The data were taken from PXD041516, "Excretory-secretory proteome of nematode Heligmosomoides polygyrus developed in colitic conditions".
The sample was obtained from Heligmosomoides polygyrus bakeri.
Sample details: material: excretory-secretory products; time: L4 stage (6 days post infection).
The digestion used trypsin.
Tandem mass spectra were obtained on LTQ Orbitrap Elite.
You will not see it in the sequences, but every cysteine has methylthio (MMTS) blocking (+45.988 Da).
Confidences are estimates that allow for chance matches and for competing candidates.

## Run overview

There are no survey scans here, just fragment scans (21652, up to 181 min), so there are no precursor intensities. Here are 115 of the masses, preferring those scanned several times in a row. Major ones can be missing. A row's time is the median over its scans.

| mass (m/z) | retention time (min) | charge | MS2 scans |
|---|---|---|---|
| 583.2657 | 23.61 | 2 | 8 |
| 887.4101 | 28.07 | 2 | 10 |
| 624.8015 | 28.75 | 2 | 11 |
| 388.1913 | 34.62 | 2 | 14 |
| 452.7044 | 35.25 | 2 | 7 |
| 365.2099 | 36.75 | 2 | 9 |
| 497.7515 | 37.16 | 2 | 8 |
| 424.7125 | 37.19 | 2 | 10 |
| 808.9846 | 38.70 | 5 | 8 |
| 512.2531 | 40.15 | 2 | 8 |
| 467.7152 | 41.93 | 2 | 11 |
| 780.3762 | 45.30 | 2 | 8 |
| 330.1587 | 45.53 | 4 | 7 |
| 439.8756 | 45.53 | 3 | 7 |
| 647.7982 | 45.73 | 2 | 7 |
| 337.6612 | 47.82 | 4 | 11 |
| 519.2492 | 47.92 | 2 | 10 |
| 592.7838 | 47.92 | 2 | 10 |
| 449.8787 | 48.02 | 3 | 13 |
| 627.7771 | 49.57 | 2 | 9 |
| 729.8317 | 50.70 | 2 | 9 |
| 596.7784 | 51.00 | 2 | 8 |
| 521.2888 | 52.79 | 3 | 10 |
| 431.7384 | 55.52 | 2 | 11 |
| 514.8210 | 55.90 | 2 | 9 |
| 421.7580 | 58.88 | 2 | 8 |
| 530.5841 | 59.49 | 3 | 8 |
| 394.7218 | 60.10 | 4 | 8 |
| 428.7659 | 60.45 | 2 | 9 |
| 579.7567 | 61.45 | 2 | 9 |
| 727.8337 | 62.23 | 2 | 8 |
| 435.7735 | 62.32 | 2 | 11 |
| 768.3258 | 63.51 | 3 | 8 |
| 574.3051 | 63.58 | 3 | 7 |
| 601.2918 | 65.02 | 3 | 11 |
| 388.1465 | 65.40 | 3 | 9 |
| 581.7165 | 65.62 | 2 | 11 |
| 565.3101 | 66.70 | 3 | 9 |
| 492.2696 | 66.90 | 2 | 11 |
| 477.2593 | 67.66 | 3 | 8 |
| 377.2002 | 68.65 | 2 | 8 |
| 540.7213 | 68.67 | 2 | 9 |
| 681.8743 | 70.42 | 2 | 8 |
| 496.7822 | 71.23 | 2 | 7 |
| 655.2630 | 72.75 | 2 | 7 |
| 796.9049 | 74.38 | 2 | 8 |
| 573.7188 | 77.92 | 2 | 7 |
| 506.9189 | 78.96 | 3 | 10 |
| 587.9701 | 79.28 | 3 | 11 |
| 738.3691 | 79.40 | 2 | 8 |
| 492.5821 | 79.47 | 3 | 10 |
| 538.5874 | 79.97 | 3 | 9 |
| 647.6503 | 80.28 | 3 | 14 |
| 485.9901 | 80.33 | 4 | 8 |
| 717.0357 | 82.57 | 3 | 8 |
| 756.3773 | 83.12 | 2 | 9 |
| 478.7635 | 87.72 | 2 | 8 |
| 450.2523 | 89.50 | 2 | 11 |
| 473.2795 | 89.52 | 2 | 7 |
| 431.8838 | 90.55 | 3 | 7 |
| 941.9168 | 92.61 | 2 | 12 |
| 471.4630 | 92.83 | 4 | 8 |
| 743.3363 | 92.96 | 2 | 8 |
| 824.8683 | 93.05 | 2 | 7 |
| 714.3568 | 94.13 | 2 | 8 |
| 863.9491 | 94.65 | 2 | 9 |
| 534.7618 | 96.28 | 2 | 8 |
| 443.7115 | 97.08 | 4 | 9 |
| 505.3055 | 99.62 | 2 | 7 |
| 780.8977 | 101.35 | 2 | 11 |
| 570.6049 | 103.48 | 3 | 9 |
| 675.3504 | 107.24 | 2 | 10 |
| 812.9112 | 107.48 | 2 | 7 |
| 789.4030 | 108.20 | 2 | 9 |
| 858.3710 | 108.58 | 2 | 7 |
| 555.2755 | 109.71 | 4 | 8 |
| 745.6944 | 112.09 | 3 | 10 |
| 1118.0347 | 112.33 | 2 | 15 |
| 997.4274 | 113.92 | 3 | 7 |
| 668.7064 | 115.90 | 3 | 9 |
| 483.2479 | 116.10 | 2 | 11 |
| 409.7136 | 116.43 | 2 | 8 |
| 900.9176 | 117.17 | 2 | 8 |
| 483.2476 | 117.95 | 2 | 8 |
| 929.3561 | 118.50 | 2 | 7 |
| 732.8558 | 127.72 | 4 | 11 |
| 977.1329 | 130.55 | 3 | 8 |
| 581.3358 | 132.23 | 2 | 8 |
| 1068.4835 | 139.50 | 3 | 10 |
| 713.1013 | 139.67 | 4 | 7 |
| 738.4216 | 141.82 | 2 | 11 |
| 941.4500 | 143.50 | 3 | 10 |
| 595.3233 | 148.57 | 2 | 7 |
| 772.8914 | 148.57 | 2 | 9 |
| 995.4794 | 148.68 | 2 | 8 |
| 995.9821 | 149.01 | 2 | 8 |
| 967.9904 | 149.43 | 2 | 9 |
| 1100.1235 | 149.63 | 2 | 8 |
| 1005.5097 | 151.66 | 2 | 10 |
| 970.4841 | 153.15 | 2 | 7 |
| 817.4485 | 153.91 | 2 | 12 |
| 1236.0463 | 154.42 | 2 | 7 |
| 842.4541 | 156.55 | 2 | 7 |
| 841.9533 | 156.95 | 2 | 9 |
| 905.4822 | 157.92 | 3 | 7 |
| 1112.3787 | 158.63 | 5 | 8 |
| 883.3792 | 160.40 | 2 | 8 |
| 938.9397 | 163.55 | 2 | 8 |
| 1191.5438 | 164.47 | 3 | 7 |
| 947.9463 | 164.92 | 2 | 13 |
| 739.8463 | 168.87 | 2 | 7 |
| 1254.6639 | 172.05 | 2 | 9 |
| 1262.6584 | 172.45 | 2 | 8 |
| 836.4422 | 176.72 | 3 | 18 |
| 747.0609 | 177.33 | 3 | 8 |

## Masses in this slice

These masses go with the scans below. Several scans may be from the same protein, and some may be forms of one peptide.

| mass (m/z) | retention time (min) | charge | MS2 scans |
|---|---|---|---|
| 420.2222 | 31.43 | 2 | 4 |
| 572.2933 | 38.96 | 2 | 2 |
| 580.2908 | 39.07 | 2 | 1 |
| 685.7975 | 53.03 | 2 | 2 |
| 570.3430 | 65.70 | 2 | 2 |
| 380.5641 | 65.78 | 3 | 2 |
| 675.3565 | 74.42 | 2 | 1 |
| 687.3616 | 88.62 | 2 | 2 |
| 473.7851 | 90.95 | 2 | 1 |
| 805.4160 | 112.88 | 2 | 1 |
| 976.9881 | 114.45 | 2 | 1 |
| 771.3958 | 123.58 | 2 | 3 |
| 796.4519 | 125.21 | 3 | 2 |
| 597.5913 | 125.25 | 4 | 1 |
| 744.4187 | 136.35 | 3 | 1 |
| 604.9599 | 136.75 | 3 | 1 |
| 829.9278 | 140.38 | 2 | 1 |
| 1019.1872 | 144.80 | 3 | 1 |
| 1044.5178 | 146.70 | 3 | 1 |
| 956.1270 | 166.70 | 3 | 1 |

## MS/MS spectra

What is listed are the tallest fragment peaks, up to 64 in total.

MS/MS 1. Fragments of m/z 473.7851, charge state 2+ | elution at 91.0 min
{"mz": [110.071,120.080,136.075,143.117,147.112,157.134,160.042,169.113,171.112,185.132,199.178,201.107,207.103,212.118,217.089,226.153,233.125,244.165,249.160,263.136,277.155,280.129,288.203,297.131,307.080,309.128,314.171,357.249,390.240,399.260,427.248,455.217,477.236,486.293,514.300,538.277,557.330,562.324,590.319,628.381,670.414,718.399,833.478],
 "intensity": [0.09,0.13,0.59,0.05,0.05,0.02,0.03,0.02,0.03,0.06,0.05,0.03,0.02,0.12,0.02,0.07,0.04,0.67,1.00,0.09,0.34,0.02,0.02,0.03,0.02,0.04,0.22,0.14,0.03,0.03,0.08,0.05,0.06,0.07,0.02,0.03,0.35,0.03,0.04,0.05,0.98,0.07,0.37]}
Putative IDs:
  LYLAELPK - 0.99
Protein: DUF148 domain-containing protein (HPBE_LOCUS5814, A0A183FGL7)
Annotation: 136.075 is immonium Y, 147.112 is y1, 226.153 is y2-H2O, 244.165 is y2, 249.160 is a2, 277.155 is b2, 314.171 is internal-LAE, 357.249 is y3, 390.240 is b3, 477.236 is internal-YLAE, 486.293 is y4, 557.330 is y5, 562.324 is a5, 590.319 is b5, 670.414 is y6, 833.478 is y7

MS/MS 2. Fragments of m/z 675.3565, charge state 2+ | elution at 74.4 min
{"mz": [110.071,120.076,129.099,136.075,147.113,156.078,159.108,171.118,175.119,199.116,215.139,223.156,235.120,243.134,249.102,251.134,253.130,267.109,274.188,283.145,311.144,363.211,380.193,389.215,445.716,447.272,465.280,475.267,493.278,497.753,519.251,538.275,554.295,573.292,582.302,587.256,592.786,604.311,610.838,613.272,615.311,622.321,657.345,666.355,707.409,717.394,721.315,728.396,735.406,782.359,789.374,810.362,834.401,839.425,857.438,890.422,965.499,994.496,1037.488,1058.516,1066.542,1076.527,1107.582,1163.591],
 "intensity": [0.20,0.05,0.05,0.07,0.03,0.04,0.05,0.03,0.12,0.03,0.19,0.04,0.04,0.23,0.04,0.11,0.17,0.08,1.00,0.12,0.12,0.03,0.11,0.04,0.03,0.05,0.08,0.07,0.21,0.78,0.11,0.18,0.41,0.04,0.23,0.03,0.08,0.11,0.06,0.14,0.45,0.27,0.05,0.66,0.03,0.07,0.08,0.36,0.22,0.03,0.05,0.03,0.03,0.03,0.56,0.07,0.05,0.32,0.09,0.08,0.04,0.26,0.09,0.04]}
Putative IDs:
  EILHELPEDVR - 0.99
Protein: DUF148 domain-containing protein (HPBE_LOCUS5814, A0A183FGL7)
Annotation: 110.071 is immonium H, 175.119 is y1, 215.139 is a2, 243.134 is b2, 267.109 is internal-HE, 274.188 is y2, 380.193 is internal-LHE, 389.215 is y3, 465.280 is a4, 475.267 is b4-H2O, 493.278 is b4, 497.753 is y8 2+, 554.295 is y9 2+, 604.311 is b5-H2O, 610.838 is y10 2+, 615.311 is y5, 622.321 is b5, 666.355 is parent-H2O 2+, 707.409 is a6, 717.394 is b6-H2O, 728.396 is y6, 735.406 is b6, 839.425 is y7-H2O, 857.438 is y7, 994.496 is y8, 1058.516 is b9-H2O, 1076.527 is b9, 1107.582 is y9

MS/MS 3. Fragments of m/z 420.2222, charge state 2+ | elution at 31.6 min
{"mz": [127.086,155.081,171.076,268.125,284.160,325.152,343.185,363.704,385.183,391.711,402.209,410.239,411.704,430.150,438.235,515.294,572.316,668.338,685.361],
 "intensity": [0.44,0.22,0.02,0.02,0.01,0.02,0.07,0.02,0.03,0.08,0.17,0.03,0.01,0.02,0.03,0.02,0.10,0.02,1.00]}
Putative IDs: no peptide assigned

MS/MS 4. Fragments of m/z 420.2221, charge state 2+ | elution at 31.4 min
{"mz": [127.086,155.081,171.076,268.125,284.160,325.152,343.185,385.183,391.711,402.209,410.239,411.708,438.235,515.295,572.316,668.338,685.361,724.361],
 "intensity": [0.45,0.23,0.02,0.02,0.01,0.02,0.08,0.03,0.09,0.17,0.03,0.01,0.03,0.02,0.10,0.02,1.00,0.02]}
Putative IDs: none found

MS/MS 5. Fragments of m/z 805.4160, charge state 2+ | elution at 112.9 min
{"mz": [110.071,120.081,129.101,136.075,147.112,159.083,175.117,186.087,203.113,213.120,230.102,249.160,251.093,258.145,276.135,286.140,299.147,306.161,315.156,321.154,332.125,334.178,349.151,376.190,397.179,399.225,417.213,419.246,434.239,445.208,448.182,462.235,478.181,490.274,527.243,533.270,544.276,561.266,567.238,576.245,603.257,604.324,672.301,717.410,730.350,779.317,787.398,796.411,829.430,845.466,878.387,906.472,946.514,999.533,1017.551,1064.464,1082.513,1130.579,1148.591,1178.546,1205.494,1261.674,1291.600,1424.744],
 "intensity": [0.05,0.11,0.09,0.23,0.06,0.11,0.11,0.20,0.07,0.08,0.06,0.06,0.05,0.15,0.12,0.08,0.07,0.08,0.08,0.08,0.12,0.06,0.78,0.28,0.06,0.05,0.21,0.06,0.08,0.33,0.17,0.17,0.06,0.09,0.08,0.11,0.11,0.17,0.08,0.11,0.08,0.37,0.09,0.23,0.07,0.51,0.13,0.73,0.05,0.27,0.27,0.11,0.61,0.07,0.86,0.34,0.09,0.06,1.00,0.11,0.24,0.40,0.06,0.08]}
Putative IDs:
  QGYIMATQIGQIMR - 0.99
Protein: Troponin C (HPBE_LOCUS10945, A0A183FSK9)
Annotation: 136.075 is immonium Y, 175.117 is y1, 186.087 is b2, 306.161 is y2, 321.154 is a3, 332.125 is b3-NH3, 334.178 is internal-GYI, 349.151 is b3, 417.213 is internal-IMAT, 419.246 is y3, 434.239 is a4, 445.208 is b4-NH3, 462.235 is b4, 576.245 is b5-NH3, 604.324 is y5, 717.410 is y6, 796.411 is parent-H2O 2+, 845.466 is y7, 946.514 is y8, 999.533 is y9-H2O, 1017.551 is y9, 1130.579 is y10-H2O, 1148.591 is y10, 1261.674 is y11, 1424.744 is y12

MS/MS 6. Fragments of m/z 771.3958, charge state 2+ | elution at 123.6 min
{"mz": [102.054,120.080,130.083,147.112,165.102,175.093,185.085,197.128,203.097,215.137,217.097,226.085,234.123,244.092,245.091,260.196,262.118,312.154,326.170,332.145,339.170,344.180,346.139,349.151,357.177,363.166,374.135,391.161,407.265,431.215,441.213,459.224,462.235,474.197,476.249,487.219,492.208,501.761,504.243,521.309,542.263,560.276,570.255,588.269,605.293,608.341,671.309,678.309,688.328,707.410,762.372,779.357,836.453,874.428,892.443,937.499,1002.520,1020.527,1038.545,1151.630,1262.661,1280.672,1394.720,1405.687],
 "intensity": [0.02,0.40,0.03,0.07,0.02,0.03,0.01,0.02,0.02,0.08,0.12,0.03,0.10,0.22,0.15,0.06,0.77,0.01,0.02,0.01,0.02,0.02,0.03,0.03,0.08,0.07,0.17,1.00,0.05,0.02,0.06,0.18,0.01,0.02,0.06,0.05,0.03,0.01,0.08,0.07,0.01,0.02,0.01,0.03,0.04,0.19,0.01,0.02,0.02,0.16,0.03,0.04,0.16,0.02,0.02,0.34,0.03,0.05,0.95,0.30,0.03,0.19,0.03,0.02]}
Putative IDs:
  FNEITTEVSNFIK - 0.99
Protein: Elongation factor 1-alpha (HPBE_LOCUS22187, A0A183GHW9)
Annotation: 102.054 is immonium E, 120.080 is immonium F, 147.112 is y1, 197.128 is internal-IT-H2O, 215.137 is internal-IT, 234.123 is a2, 244.092 is internal-NE, 245.091 is b2-NH3, 260.196 is y2, 262.118 is b2, 326.170 is internal-EIT-H2O, 332.145 is internal-TTE, 344.180 is internal-EIT, 349.151 is internal-SNF, 357.177 is internal-NEI, 363.166 is a3, 374.135 is b3-NH3, 391.161 is b3, 407.265 is y3, 431.215 is internal-TTEV, 462.235 is internal-SNFI, 476.249 is a4, 487.219 is b4-NH3, 504.243 is b4, 521.309 is y4, 588.269 is b5-NH3, 605.293 is b5, 608.341 is y5, 688.328 is b6-H2O, 707.410 is y6, 836.453 is y7, 937.499 is y8, 1020.527 is y9-H2O, 1038.545 is y9, 1151.630 is y10, 1262.661 is y11-H2O, 1280.672 is y11, 1394.720 is y12

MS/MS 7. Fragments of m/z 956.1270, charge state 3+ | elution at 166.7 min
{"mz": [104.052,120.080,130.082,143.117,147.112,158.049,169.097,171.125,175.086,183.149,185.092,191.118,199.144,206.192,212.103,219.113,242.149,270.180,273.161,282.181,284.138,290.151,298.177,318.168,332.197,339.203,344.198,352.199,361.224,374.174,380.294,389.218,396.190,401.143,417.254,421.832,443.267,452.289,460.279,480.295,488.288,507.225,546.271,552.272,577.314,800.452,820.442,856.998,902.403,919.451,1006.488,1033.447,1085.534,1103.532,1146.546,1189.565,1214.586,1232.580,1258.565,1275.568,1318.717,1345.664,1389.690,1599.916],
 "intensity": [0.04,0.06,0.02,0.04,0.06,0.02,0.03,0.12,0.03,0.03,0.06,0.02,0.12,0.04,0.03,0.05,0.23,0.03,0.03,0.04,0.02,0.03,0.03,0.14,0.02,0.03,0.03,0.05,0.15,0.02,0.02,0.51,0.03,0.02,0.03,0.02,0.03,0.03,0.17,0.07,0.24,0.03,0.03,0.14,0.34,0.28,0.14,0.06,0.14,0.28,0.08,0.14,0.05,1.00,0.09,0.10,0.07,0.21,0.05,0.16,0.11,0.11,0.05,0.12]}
Putative IDs:
  AVAFVPISGFNGDNMLEPSPNMPWFK isolated at M+1 - 0.75
  AVAFVPISGFN[Deamidated]GDNMLEPSPNMPWFK - 0.10
Deamidation and a 13C precursor both add about 1 Da.
Protein: Elongation factor 1-alpha (HPBE_LOCUS22187, A0A183GHW9)
Annotation for the first candidate: 104.052 is immonium M, 120.080 is immonium F, 143.117 is a2, 147.112 is y1, 185.092 is internal-PS, 191.118 is internal-AF-CO, 212.103 is internal-PN, 219.113 is internal-AF, 242.149 is b3, 284.138 is internal-PW, 298.177 is internal-PIS, 344.198 is internal-FVP, 361.224 is a4, 374.174 is internal-MLE, 389.218 is b4, 396.190 is internal-PSPN, 401.143 is internal-NGDN, 417.254 is internal-VAFV, 488.288 is b5, 552.272 is y9 2+, 577.314 is y4, 919.451 is y7, 1006.488 is y8, 1085.534 is y9-H2O, 1103.532 is y9, 1189.565 is y21 2+, 1214.586 is y10-H2O, 1232.580 is y10, 1345.664 is y11, 1389.690 is b14

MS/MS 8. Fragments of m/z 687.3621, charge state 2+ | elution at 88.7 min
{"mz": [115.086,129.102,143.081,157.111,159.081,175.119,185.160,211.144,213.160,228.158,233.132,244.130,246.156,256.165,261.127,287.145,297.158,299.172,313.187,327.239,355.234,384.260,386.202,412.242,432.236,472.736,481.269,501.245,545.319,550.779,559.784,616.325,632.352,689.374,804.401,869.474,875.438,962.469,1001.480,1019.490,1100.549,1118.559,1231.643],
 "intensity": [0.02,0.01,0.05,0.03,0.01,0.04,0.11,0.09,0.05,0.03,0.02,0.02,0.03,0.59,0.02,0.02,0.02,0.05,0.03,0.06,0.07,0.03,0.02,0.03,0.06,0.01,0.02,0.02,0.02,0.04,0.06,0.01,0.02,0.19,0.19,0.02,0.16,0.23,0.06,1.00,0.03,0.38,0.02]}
Putative IDs:
  AAIVGSADGSIWAR - 0.99
Protein: Profilin (HPBE_LOCUS5595, A0A183FG55)
Annotation: 115.086 is a2, 143.081 is b2, 175.119 is y1, 213.160 is internal-IV, 244.130 is internal-VGS, 246.156 is y2, 256.165 is b3, 327.239 is a4, 355.234 is b4, 432.236 is y3, 472.736 is y9-H2O 2+, 501.245 is y10-H2O 2+, 545.319 is y4, 550.779 is y11-H2O 2+, 559.784 is y11 2+, 616.325 is y12 2+, 632.352 is y5, 689.374 is y6, 804.401 is y7, 875.438 is y8, 962.469 is y9, 1001.480 is y10-H2O, 1019.490 is y10, 1100.549 is y11-H2O, 1118.559 is y11, 1231.643 is y12

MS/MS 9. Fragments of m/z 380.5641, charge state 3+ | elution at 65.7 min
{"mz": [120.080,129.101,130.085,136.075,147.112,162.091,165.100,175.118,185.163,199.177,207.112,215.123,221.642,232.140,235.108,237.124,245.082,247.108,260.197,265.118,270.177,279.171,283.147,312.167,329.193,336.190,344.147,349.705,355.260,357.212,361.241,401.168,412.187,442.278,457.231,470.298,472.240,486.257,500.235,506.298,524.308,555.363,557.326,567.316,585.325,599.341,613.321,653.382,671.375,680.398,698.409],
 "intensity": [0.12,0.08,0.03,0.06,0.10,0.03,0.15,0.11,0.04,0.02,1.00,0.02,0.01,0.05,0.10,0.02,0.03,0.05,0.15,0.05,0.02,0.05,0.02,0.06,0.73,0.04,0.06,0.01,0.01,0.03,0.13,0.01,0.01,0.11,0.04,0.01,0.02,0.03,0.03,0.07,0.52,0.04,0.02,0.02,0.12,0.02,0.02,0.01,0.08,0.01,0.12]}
Putative IDs:
  LKDEVLLPGR - 0.99
Protein: glutathione transferase (HPBE_LOCUS24665, A0A183GPP6)
Annotation: 165.100 is y3 2+, 175.118 is y1, 221.642 is y4 2+, 232.140 is y2, 312.167 is y3-NH3, 329.193 is y3, 344.147 is internal-DEV, 349.705 is b6 2+, 357.212 is b3, 442.278 is y4, 457.231 is internal-DEVL, 472.240 is internal-KDEV, 486.257 is b4, 555.363 is y5, 557.326 is a5, 567.316 is b5-H2O, 585.325 is b5, 680.398 is b6-H2O, 698.409 is b6

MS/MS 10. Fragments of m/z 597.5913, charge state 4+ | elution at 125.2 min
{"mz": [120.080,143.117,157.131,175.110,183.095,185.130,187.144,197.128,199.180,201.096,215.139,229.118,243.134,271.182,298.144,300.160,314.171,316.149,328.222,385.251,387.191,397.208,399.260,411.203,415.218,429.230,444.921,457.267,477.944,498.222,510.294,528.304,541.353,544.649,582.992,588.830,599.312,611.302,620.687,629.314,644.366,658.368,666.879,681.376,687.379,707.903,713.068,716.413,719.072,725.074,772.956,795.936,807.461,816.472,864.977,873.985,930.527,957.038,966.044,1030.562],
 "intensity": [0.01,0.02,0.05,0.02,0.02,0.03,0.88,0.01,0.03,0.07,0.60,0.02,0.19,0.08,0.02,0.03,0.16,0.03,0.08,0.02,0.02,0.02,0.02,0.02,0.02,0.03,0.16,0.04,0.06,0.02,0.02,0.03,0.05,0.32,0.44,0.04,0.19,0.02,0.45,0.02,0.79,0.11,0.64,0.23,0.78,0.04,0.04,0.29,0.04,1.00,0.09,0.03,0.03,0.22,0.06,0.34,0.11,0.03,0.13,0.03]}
Putative IDs:
  TLLEALDSIVPPQRPTDRPLR - 0.99
Protein: Elongation factor 1-alpha (HPBE_LOCUS22187, A0A183GHW9)
Annotation: 185.130 is internal-AL, 187.144 is a2, 197.128 is b2-H2O, 215.139 is b2, 229.118 is internal-LD, 243.134 is internal-LE, 271.182 is y4 2+, 314.171 is internal-LEA, 316.149 is internal-LDS, 328.222 is b3, 415.218 is internal-DSIV, 444.921 is y11 3+, 457.267 is b4, 477.944 is y12 3+, 510.294 is b5-H2O, 528.304 is b5, 541.353 is y4, 544.649 is y14 3+, 582.992 is y15 3+, 620.687 is y16 3+, 644.366 is y17 3+, 658.368 is y11-NH3 2+, 666.879 is y11 2+, 687.379 is y18 3+, 707.903 is y12-NH3 2+, 716.413 is y12 2+, 725.074 is y19 3+, 772.956 is y13 2+, 816.472 is y14 2+, 864.977 is y15-H2O 2+, 873.985 is y15 2+, 930.527 is y16 2+, 957.038 is y17-H2O 2+, 966.044 is y17 2+, 1030.562 is y18 2+

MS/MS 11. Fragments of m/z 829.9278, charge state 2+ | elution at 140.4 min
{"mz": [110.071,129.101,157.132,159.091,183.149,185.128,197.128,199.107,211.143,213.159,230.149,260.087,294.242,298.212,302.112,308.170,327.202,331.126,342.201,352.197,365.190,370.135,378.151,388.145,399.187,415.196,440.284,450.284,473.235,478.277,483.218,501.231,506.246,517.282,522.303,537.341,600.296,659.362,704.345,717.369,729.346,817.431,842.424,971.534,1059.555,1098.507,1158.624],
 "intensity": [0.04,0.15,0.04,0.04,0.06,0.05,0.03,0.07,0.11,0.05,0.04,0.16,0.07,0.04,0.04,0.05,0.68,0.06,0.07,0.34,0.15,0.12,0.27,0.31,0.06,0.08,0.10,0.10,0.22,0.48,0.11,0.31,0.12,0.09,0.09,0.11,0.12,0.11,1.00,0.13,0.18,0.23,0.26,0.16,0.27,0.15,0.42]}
Putative IDs:
  SGDAGIVELIPTKPLC - 0.99
Protein: Elongation factor 1-alpha (HPBE_LOCUS22187, A0A183GHW9)
Annotation: 183.149 is internal-IP-CO, 199.107 is internal-PT, 211.143 is internal-IP, 213.159 is internal-IV, 230.149 is internal-TK, 260.087 is b3, 327.202 is internal-PTK, 331.126 is b4, 342.201 is internal-IVE, 370.135 is b5-H2O, 378.151 is y3, 388.145 is b5, 440.284 is internal-IPTK, 473.235 is a6, 483.218 is b6-H2O, 501.231 is b6, 506.246 is y4, 537.341 is internal-PTKPL, 600.296 is b7, 704.345 is y6, 729.346 is b8, 817.431 is y7, 842.424 is b9, 1059.555 is y9, 1158.624 is y10

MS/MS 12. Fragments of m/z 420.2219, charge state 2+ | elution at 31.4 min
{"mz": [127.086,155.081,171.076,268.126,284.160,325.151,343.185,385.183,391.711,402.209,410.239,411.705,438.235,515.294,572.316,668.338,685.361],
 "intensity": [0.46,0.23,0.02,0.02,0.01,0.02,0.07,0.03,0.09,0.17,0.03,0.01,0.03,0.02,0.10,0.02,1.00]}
Putative IDs: unidentified

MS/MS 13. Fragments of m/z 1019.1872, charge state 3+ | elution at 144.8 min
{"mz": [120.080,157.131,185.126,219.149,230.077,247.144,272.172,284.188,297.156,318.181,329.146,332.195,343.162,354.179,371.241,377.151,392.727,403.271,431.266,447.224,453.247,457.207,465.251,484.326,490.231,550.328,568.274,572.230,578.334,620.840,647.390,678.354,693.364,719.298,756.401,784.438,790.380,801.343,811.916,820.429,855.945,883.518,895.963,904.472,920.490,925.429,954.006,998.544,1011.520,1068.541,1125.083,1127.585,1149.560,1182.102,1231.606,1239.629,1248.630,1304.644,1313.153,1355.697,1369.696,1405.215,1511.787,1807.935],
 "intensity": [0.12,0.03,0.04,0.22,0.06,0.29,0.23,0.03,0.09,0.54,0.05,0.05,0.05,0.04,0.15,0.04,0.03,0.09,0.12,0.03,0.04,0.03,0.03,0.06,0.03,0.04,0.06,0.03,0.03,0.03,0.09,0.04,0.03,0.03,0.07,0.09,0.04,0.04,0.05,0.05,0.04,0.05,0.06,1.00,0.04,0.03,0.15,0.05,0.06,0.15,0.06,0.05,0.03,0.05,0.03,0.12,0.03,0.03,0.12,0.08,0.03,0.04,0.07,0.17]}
Putative IDs:
  FVALFDNLNDVPAQGVDLEDVHYIVPR - 0.99
Protein: Profilin (HPBE_LOCUS5595, A0A183FG55)
Annotation: 120.080 is immonium F, 219.149 is a2, 230.077 is internal-DN, 247.144 is b2, 272.172 is y2, 297.156 is internal-PAQ, 318.181 is b3, 329.146 is internal-NDV, 332.195 is internal-ALF, 343.162 is internal-DNL, 354.179 is internal-PAQG, 371.241 is y3, 392.727 is y6 2+, 403.271 is a4, 431.266 is b4, 447.224 is internal-ALFD, 453.247 is internal-PAQGV, 457.207 is internal-DNLN, 484.326 is y4, 490.231 is internal-LFDN, 568.274 is internal-PAQGVD, 578.334 is b5, 620.840 is y10 2+, 647.390 is y5, 678.354 is y11 2+, 693.364 is b6, 756.401 is y13 2+, 790.380 is b7-NH3, 811.916 is y14-NH3 2+, 820.429 is y14 2+, 855.945 is y15 2+, 883.518 is y7, 895.963 is y16-NH3 2+, 904.472 is y16 2+, 920.490 is b8, 954.006 is y17 2+, 998.544 is y8, 1011.520 is y18 2+, 1068.541 is y19 2+, 1125.083 is y20 2+, 1127.585 is y9, 1149.560 is b10, 1182.102 is y21 2+, 1231.606 is b11-NH3, 1239.629 is y22 2+, 1248.630 is b11, 1304.644 is y23-NH3 2+, 1313.153 is y23 2+, 1355.697 is y11, 1369.696 is y24 2+, 1405.215 is y25 2+, 1511.787 is y13, 1807.935 is y16

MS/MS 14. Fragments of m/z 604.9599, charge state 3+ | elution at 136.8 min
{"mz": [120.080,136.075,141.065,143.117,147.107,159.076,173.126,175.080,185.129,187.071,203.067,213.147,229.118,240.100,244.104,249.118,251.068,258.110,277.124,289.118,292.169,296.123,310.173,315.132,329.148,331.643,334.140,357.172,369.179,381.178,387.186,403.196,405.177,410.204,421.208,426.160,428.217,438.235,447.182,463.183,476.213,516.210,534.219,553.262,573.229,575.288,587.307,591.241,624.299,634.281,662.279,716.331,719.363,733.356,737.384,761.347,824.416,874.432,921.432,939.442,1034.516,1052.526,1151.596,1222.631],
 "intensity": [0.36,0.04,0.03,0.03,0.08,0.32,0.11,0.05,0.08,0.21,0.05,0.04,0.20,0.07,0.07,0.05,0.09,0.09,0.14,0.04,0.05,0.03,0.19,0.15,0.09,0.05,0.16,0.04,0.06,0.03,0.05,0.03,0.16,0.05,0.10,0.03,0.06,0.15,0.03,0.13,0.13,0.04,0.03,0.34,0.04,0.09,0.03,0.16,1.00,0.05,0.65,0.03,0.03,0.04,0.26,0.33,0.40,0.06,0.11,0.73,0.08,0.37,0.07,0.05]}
Putative IDs:
  DAFEQAVIDSLADQYK - 0.99
Protein: glutathione transferase (HPBE_LOCUS24665, A0A183GPP6)
Annotation: 120.080 is immonium F, 136.075 is immonium Y, 159.076 is a2, 185.129 is internal-LA, 187.071 is b2, 203.067 is internal-DS, 229.118 is internal-ID, 240.100 is internal-EQ-H2O, 258.110 is internal-EQ, 310.173 is y2, 315.132 is internal-ADQ, 329.148 is internal-EQA, 334.140 is b3, 387.186 is internal-DSLA, 405.177 is internal-FEQ, 421.208 is y3-NH3, 428.217 is internal-EQAV, 438.235 is y3, 463.183 is b4, 476.213 is internal-AFEQ, 553.262 is y4, 573.229 is b5-H2O, 591.241 is b5, 624.299 is y5, 634.281 is a6, 662.279 is b6, 733.356 is a7, 737.384 is y6, 761.347 is b7, 824.416 is y7, 874.432 is b8, 921.432 is y8-H2O, 939.442 is y8, 1034.516 is y9-H2O, 1052.526 is y9, 1151.596 is y10, 1222.631 is y11

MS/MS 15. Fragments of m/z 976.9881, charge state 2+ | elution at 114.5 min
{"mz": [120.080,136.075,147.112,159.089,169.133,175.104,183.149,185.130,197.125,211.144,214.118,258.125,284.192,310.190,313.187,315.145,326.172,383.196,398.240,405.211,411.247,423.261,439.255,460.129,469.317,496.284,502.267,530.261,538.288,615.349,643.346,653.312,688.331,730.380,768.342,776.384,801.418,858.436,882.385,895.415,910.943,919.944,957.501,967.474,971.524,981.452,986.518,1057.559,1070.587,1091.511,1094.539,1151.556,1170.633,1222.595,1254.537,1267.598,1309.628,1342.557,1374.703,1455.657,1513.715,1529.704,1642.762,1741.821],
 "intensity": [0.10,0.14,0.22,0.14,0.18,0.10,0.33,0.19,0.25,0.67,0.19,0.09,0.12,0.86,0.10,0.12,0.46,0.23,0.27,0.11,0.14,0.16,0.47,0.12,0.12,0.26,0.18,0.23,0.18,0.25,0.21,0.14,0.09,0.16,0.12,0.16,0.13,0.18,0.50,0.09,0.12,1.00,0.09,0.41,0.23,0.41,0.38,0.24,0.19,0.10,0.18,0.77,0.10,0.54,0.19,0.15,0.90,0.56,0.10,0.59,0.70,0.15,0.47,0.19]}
Putative IDs:
  LPVEGFSAGLVNDDDIYK isolated at M+1 - 0.99
Protein: E2 ubiquitin-conjugating enzyme (HPBE_LOCUS9038, A0A183FNG4)
Annotation: 120.080 is immonium F, 136.075 is immonium Y, 147.112 is y1, 183.149 is a2, 211.144 is b2, 214.118 is internal-VN, 326.172 is internal-PVE, 383.196 is internal-PVEG, 423.261 is y3, 439.255 is b4, 460.129 is internal-NDDD, 530.261 is internal-PVEGF, 538.288 is y4, 615.349 is a6, 643.346 is b6, 653.312 is y5, 730.380 is b7, 768.342 is y6, 801.418 is b8, 858.436 is b9, 882.385 is y7, 910.943 is y17-H2O 2+, 919.944 is y17 2+, 967.474 is parent-H2O 2+, 971.524 is b10, 981.452 is y8, 1070.587 is b11, 1094.539 is y9, 1151.556 is y10, 1222.595 is y11, 1309.628 is y12, 1513.715 is y14, 1529.704 is b15, 1642.762 is y15, 1741.821 is y16

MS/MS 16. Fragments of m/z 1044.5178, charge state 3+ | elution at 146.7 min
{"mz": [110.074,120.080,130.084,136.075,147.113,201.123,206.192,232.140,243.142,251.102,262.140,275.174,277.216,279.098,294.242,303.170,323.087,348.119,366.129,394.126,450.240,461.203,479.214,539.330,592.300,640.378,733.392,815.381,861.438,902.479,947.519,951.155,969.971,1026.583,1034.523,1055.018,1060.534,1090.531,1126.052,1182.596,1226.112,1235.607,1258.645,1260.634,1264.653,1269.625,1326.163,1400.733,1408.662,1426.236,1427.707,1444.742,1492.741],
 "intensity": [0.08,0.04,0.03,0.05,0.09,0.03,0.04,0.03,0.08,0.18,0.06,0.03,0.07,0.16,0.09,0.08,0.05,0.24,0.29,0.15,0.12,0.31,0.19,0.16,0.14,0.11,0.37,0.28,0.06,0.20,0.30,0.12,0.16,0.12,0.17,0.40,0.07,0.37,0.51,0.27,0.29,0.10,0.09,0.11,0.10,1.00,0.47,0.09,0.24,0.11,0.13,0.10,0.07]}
Putative IDs:
  DYSLLSSLAAGLHEDEVASSHPLSFQIDK isolated at M+2 - 0.99
Protein: Peptidase_M1 domain-containing protein (A0A8L8JU17)
Annotation: 110.074 is immonium H, 120.080 is immonium F, 130.084 is y1-NH3, 136.075 is immonium Y, 147.113 is y1, 201.123 is internal-SL, 243.142 is y4-H2O 2+, 251.102 is a2, 262.140 is y2, 279.098 is b2, 348.119 is b3-H2O, 366.129 is b3, 461.203 is b4-H2O, 479.214 is b4, 592.300 is b5, 861.438 is b8-H2O, 947.519 is y8, 951.155 is y27 3+, 969.971 is y17 2+, 1055.018 is y19 2+, 1060.534 is b11-H2O, 1090.531 is y20 2+, 1126.052 is y21 2+, 1182.596 is y22 2+, 1226.112 is y23 2+, 1258.645 is y11, 1260.634 is y24-H2O 2+, 1269.625 is y24 2+, 1326.163 is y25 2+, 1426.236 is y27 2+

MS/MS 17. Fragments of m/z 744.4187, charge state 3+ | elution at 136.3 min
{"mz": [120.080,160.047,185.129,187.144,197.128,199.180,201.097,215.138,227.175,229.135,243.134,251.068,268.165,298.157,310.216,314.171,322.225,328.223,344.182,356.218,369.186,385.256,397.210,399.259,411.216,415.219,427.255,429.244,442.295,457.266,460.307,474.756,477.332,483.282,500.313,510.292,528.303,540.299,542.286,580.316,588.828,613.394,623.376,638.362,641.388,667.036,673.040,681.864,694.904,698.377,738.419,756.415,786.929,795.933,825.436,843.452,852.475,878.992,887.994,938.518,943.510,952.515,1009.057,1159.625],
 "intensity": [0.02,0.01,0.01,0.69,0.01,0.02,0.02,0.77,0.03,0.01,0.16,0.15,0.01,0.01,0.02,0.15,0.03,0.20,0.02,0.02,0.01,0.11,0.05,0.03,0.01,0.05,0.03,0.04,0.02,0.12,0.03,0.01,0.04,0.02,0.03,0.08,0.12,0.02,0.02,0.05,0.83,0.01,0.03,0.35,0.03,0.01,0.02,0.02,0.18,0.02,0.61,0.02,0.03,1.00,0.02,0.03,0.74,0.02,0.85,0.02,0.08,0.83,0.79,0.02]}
Relative to scan 10, the neutral mass is about 156.10 Da lighter. The peaks in common include scan 10's b2, b3, b4 and b5. Shifted by that mass, divided by the ion's charge: scan 10's y4 to 385.256 (y3 here), y11 2+ to 588.828 (y10 2+ here), y12 2+ to 638.362 (y11 2+ here), y13 2+ to 694.904 (y12 2+ here), y14 2+ to 738.419 (y13 2+ here).
Putative IDs:
  TLLEALDSIVPPQRPTDRPL - 0.99
Protein: Elongation factor 1-alpha (HPBE_LOCUS22187, A0A183GHW9)
Annotation: 185.129 is internal-AL, 187.144 is a2, 197.128 is b2-H2O, 199.180 is internal-LL-CO, 215.138 is b2, 227.175 is internal-LL, 243.134 is internal-LE, 310.216 is b3-H2O, 314.171 is internal-LEA, 328.223 is b3, 356.218 is internal-LLE, 369.186 is internal-DRP, 385.256 is y3, 415.219 is internal-DSIV, 427.255 is internal-LLEA, 457.266 is b4, 510.292 is b5-H2O, 528.303 is b5, 540.299 is y9 2+, 580.316 is y10-NH3 2+, 588.828 is y10 2+, 613.394 is a6, 623.376 is b6-H2O, 638.362 is y11 2+, 641.388 is b6, 673.040 is y18 3+, 694.904 is y12 2+, 698.377 is y6, 738.419 is y13 2+, 756.415 is b7, 786.929 is y14-H2O 2+, 795.933 is y14 2+, 825.436 is b8-H2O, 843.452 is b8, 852.475 is y15 2+, 878.992 is y16-H2O 2+, 887.994 is y16 2+, 938.518 is b9-H2O, 943.510 is y17-H2O 2+, 952.515 is y17 2+, 1009.057 is y18 2+, 1159.625 is y10-NH3

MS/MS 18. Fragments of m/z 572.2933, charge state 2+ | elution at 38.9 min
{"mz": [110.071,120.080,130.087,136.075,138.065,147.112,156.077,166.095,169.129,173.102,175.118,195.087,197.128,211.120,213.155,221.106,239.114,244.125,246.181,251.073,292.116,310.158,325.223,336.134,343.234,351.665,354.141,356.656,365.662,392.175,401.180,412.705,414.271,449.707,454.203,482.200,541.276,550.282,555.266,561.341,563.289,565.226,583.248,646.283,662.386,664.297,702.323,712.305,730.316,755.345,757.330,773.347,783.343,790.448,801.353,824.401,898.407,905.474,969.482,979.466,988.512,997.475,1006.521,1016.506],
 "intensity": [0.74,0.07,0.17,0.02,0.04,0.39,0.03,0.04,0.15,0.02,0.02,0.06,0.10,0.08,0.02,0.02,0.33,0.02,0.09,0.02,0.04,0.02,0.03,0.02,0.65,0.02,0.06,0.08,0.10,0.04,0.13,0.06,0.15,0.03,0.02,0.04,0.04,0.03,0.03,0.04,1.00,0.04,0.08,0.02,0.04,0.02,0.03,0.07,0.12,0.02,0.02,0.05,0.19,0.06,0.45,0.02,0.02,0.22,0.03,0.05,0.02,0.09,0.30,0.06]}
Putative IDs:
  HTDQTFAPVK - 0.99
Protein: glutathione transferase (HPBE_LOCUS24665, A0A183GPP6)
Annotation: 110.071 is immonium H, 120.080 is immonium F, 130.087 is y1-NH3, 147.112 is y1, 197.128 is internal-PV, 211.120 is a2, 221.106 is b2-H2O, 239.114 is b2, 246.181 is y2, 325.223 is y3-H2O, 336.134 is b3-H2O, 343.234 is y3, 354.141 is b3, 356.656 is b6-H2O 2+, 365.662 is b6 2+, 392.175 is b7-H2O 2+, 401.180 is b7 2+, 414.271 is y4, 449.707 is b8 2+, 454.203 is a4, 482.200 is b4, 561.341 is y5, 563.289 is parent-H2O 2+, 583.248 is b5, 662.386 is y6, 702.323 is a6, 712.305 is b6-H2O, 730.316 is b6, 783.343 is b7-H2O, 790.448 is y7, 801.353 is b7, 898.407 is b8, 905.474 is y8, 969.482 is a9, 979.466 is b9-H2O, 988.512 is y9-H2O, 997.475 is b9, 1006.521 is y9

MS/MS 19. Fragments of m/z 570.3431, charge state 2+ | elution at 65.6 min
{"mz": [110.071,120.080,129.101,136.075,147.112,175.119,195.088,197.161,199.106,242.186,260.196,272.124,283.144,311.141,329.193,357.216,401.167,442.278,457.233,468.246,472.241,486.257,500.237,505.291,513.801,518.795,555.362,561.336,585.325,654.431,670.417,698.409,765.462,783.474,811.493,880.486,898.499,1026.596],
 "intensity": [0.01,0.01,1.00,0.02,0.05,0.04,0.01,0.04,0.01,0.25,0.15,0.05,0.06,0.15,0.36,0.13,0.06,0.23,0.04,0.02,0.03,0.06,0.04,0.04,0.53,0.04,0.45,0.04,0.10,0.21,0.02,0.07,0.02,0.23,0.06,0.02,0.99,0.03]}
Same neutral mass as scan 9, at another charge and at about the same time. The peaks in common include that scan's b3, b4, b5, b6, y1, y3, y4 and y5.
Putative IDs:
  LKDEVLLPGR - 0.99
Protein: glutathione transferase (HPBE_LOCUS24665, A0A183GPP6)
Annotation: 175.119 is y1, 242.186 is b2, 329.193 is y3, 357.216 is b3, 442.278 is y4, 457.233 is internal-DEVL, 468.246 is b4-H2O, 472.241 is internal-KDEV, 486.257 is b4, 505.291 is y9-NH3 2+, 513.801 is y9 2+, 555.362 is y5, 561.336 is parent-H2O 2+, 585.325 is b5, 654.431 is y6, 670.417 is a6, 698.409 is b6, 765.462 is y7-H2O, 783.474 is y7, 811.493 is b7, 880.486 is y8-H2O, 898.499 is y8, 1026.596 is y9

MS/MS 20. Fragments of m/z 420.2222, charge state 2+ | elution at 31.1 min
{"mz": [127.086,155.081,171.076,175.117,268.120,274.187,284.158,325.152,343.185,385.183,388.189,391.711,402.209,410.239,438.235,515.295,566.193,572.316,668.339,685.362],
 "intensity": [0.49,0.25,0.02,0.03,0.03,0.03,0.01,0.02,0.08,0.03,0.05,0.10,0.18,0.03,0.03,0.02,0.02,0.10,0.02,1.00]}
Putative IDs:
  GPIFYSR - 0.35
Protein: Reverse transcriptase domain-containing protein (HPBE_LOCUS27311, A0A183GX92), if the peptide is right
Annotation: 127.086 is a2, 155.081 is b2, 175.117 is y1, 343.185 is y5 2+, 391.711 is y6 2+, 668.339 is y5-NH3, 685.362 is y5

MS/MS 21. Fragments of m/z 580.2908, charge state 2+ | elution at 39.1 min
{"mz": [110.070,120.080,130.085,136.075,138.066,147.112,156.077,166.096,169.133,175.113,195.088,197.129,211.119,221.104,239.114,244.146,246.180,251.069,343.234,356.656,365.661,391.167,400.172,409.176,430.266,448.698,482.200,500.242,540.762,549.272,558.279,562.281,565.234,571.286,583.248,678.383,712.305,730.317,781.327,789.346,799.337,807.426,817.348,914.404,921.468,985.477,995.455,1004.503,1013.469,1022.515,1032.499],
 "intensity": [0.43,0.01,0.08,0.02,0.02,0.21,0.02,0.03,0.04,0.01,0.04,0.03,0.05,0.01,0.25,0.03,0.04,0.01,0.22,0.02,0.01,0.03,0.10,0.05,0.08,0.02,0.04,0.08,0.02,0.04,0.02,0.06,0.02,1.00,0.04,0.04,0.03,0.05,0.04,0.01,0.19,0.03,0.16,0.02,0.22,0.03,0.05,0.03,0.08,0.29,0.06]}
Putative IDs: no peptide assigned

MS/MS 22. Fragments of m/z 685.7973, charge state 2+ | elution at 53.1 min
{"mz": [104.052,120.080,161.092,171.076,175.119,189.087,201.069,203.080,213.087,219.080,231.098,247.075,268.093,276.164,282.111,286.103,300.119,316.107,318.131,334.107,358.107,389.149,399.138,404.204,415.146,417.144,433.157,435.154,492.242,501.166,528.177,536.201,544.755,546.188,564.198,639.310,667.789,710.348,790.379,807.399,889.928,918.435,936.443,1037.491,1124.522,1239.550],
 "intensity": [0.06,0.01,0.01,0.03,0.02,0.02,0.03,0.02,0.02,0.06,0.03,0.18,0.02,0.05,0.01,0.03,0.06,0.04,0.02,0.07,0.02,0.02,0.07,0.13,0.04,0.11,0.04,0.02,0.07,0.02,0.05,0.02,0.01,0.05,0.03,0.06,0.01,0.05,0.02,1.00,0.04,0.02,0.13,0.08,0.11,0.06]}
Putative IDs:
  MDSTEPAFSETR - 0.99
Protein: Elongation factor 1-alpha (HPBE_LOCUS22187, A0A183GHW9)
Annotation: 104.052 is immonium M, 120.080 is immonium F, 161.092 is internal-ST-CO, 171.076 is internal-ST-H2O, 175.119 is y1, 189.087 is internal-ST, 213.087 is internal-TE-H2O, 219.080 is a2, 231.098 is internal-TE, 247.075 is b2, 276.164 is y2, 300.119 is internal-STE-H2O, 318.131 is internal-STE, 334.107 is b3, 404.204 is y7 2+, 417.144 is b4-H2O, 433.157 is internal-DSTE, 435.154 is b4, 492.242 is y4, 536.201 is a5, 546.188 is b5-H2O, 564.198 is b5, 639.310 is y5, 710.348 is y6, 790.379 is y7-NH3, 807.399 is y7, 918.435 is y8-H2O, 936.443 is y8, 1037.491 is y9, 1124.522 is y10, 1239.550 is y11

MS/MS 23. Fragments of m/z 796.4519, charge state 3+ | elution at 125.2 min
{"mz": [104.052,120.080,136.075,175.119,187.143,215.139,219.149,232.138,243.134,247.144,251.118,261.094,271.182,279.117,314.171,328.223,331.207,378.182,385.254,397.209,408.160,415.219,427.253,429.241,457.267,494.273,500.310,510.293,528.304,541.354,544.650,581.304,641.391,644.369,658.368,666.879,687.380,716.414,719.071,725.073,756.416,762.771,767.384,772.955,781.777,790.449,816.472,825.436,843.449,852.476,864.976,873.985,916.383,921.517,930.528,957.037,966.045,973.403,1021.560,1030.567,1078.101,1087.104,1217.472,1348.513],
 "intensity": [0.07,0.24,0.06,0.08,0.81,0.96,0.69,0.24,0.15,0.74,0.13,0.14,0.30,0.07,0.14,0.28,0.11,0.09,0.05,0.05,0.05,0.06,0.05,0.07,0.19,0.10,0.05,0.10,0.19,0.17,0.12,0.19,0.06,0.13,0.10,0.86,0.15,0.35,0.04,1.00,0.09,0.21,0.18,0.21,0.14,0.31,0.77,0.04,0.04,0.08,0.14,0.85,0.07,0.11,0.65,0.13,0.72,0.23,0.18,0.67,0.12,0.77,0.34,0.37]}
The same neutral mass as scan 10, in a different charge state and at about the same time. Recurring here: that scan's y13 2+, y14 2+, y15 2+, y16 2+, y17 2+, y18 2+, y18 3+ and y19 3+.
Putative IDs:
  TLLEALDSIVPPQRPTDRPLR - 0.99
Protein: Elongation factor 1-alpha (HPBE_LOCUS22187, A0A183GHW9)
Annotation: 175.119 is y1, 187.143 is a2, 215.139 is b2, 243.134 is internal-LE, 271.182 is y4 2+, 314.171 is internal-LEA, 328.223 is b3, 385.254 is y3, 415.219 is internal-DSIV, 427.253 is internal-LLEA, 457.267 is b4, 500.310 is a5, 510.293 is b5-H2O, 528.304 is b5, 541.354 is y4, 641.391 is b6, 658.368 is y11-NH3 2+, 666.879 is y11 2+, 687.380 is y18 3+, 716.414 is y12 2+, 725.073 is y19 3+, 756.416 is b7, 762.771 is y20 3+, 772.955 is y13 2+, 790.449 is parent-H2O 3+, 816.472 is y14 2+, 825.436 is b8-H2O, 843.449 is b8, 864.976 is y15-H2O 2+, 873.985 is y15 2+, 921.517 is y16-H2O 2+, 930.528 is y16 2+, 957.037 is y17-H2O 2+, 966.045 is y17 2+, 1021.560 is y18-H2O 2+, 1030.567 is y18 2+, 1078.101 is y19-H2O 2+, 1087.104 is y19 2+

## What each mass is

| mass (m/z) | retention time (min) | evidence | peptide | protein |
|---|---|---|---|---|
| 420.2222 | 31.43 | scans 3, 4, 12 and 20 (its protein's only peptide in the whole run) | GPIFYSR (only a guess) | Reverse transcriptase domain-containing protein (A0A183GX92), if the peptide is right (rests on one peptide) |
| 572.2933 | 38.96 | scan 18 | HTDQTFAPVK | glutathione transferase (A0A183GPP6) |
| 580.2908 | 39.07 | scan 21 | unknown | - |
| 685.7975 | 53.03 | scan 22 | MDSTEPAFSETR | Elongation factor 1-alpha (A0A183GHW9) |
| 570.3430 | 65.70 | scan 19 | LKDEVLLPGR | glutathione transferase (A0A183GPP6) |
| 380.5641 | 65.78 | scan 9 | LKDEVLLPGR | glutathione transferase (A0A183GPP6) |
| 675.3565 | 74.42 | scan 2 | EILHELPEDVR | DUF148 domain-containing protein (A0A183FGL7) |
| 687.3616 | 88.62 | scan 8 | AAIVGSADGSIWAR | Profilin (A0A183FG55) |
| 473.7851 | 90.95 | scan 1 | LYLAELPK | DUF148 domain-containing protein (A0A183FGL7) |
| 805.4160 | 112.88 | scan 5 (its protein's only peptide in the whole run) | QGYIMATQIGQIMR | Troponin C (A0A183FSK9) (rests on one peptide) |
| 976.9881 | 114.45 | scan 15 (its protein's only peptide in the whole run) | LPVEGFSAGLVNDDDIYK isolated at M+1 | E2 ubiquitin-conjugating enzyme (A0A183FNG4) (rests on one peptide) |
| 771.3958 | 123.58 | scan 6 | FNEITTEVSNFIK | Elongation factor 1-alpha (A0A183GHW9) |
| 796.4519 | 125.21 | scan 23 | TLLEALDSIVPPQRPTDRPLR | Elongation factor 1-alpha (A0A183GHW9) |
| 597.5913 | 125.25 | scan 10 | TLLEALDSIVPPQRPTDRPLR | Elongation factor 1-alpha (A0A183GHW9) |
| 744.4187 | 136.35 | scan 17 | TLLEALDSIVPPQRPTDRPL | Elongation factor 1-alpha (A0A183GHW9) |
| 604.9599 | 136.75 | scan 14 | DAFEQAVIDSLADQYK | glutathione transferase (A0A183GPP6) |
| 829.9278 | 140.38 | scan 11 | SGDAGIVELIPTKPLC | Elongation factor 1-alpha (A0A183GHW9) |
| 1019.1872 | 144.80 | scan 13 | FVALFDNLNDVPAQGVDLEDVHYIVPR | Profilin (A0A183FG55) |
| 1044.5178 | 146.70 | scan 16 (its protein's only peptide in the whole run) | DYSLLSSLAAGLHEDEVASSHPLSFQIDK isolated at M+2 | Peptidase_M1 domain-containing protein (A0A8L8JU17) (rests on one peptide) |
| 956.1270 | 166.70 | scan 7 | AVAFVPISGFNGDNMLEPSPNMPWFK isolated at M+1 (uncertain) | Elongation factor 1-alpha (A0A183GHW9) |

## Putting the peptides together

- Scans 1 and 2: 2 peptides of DUF148 domain-containing protein (HPBE_LOCUS5814, A0A183FGL7). These scans cover residues 77-87 and 186-193 of its 272 residues.
- Scans 6, 7, 10, 11, 17, 22 and 23: 6 peptides of Elongation factor 1-alpha (HPBE_LOCUS22187, A0A183GHW9). These scans cover residues 107-131, 139-164, 179-199 and 348-363 of its 416 residues.
- Scans 8 and 13: 2 peptides of Profilin (HPBE_LOCUS5595, A0A183FG55). These scans cover residues 21-34 and 51-77 of its 132 residues.
- Scans 9, 14, 18 and 19: 3 peptides of glutathione transferase (HPBE_LOCUS24665, A0A183GPP6). These scans cover residues 34-43, 81-96 and 131-140 of its 192 residues.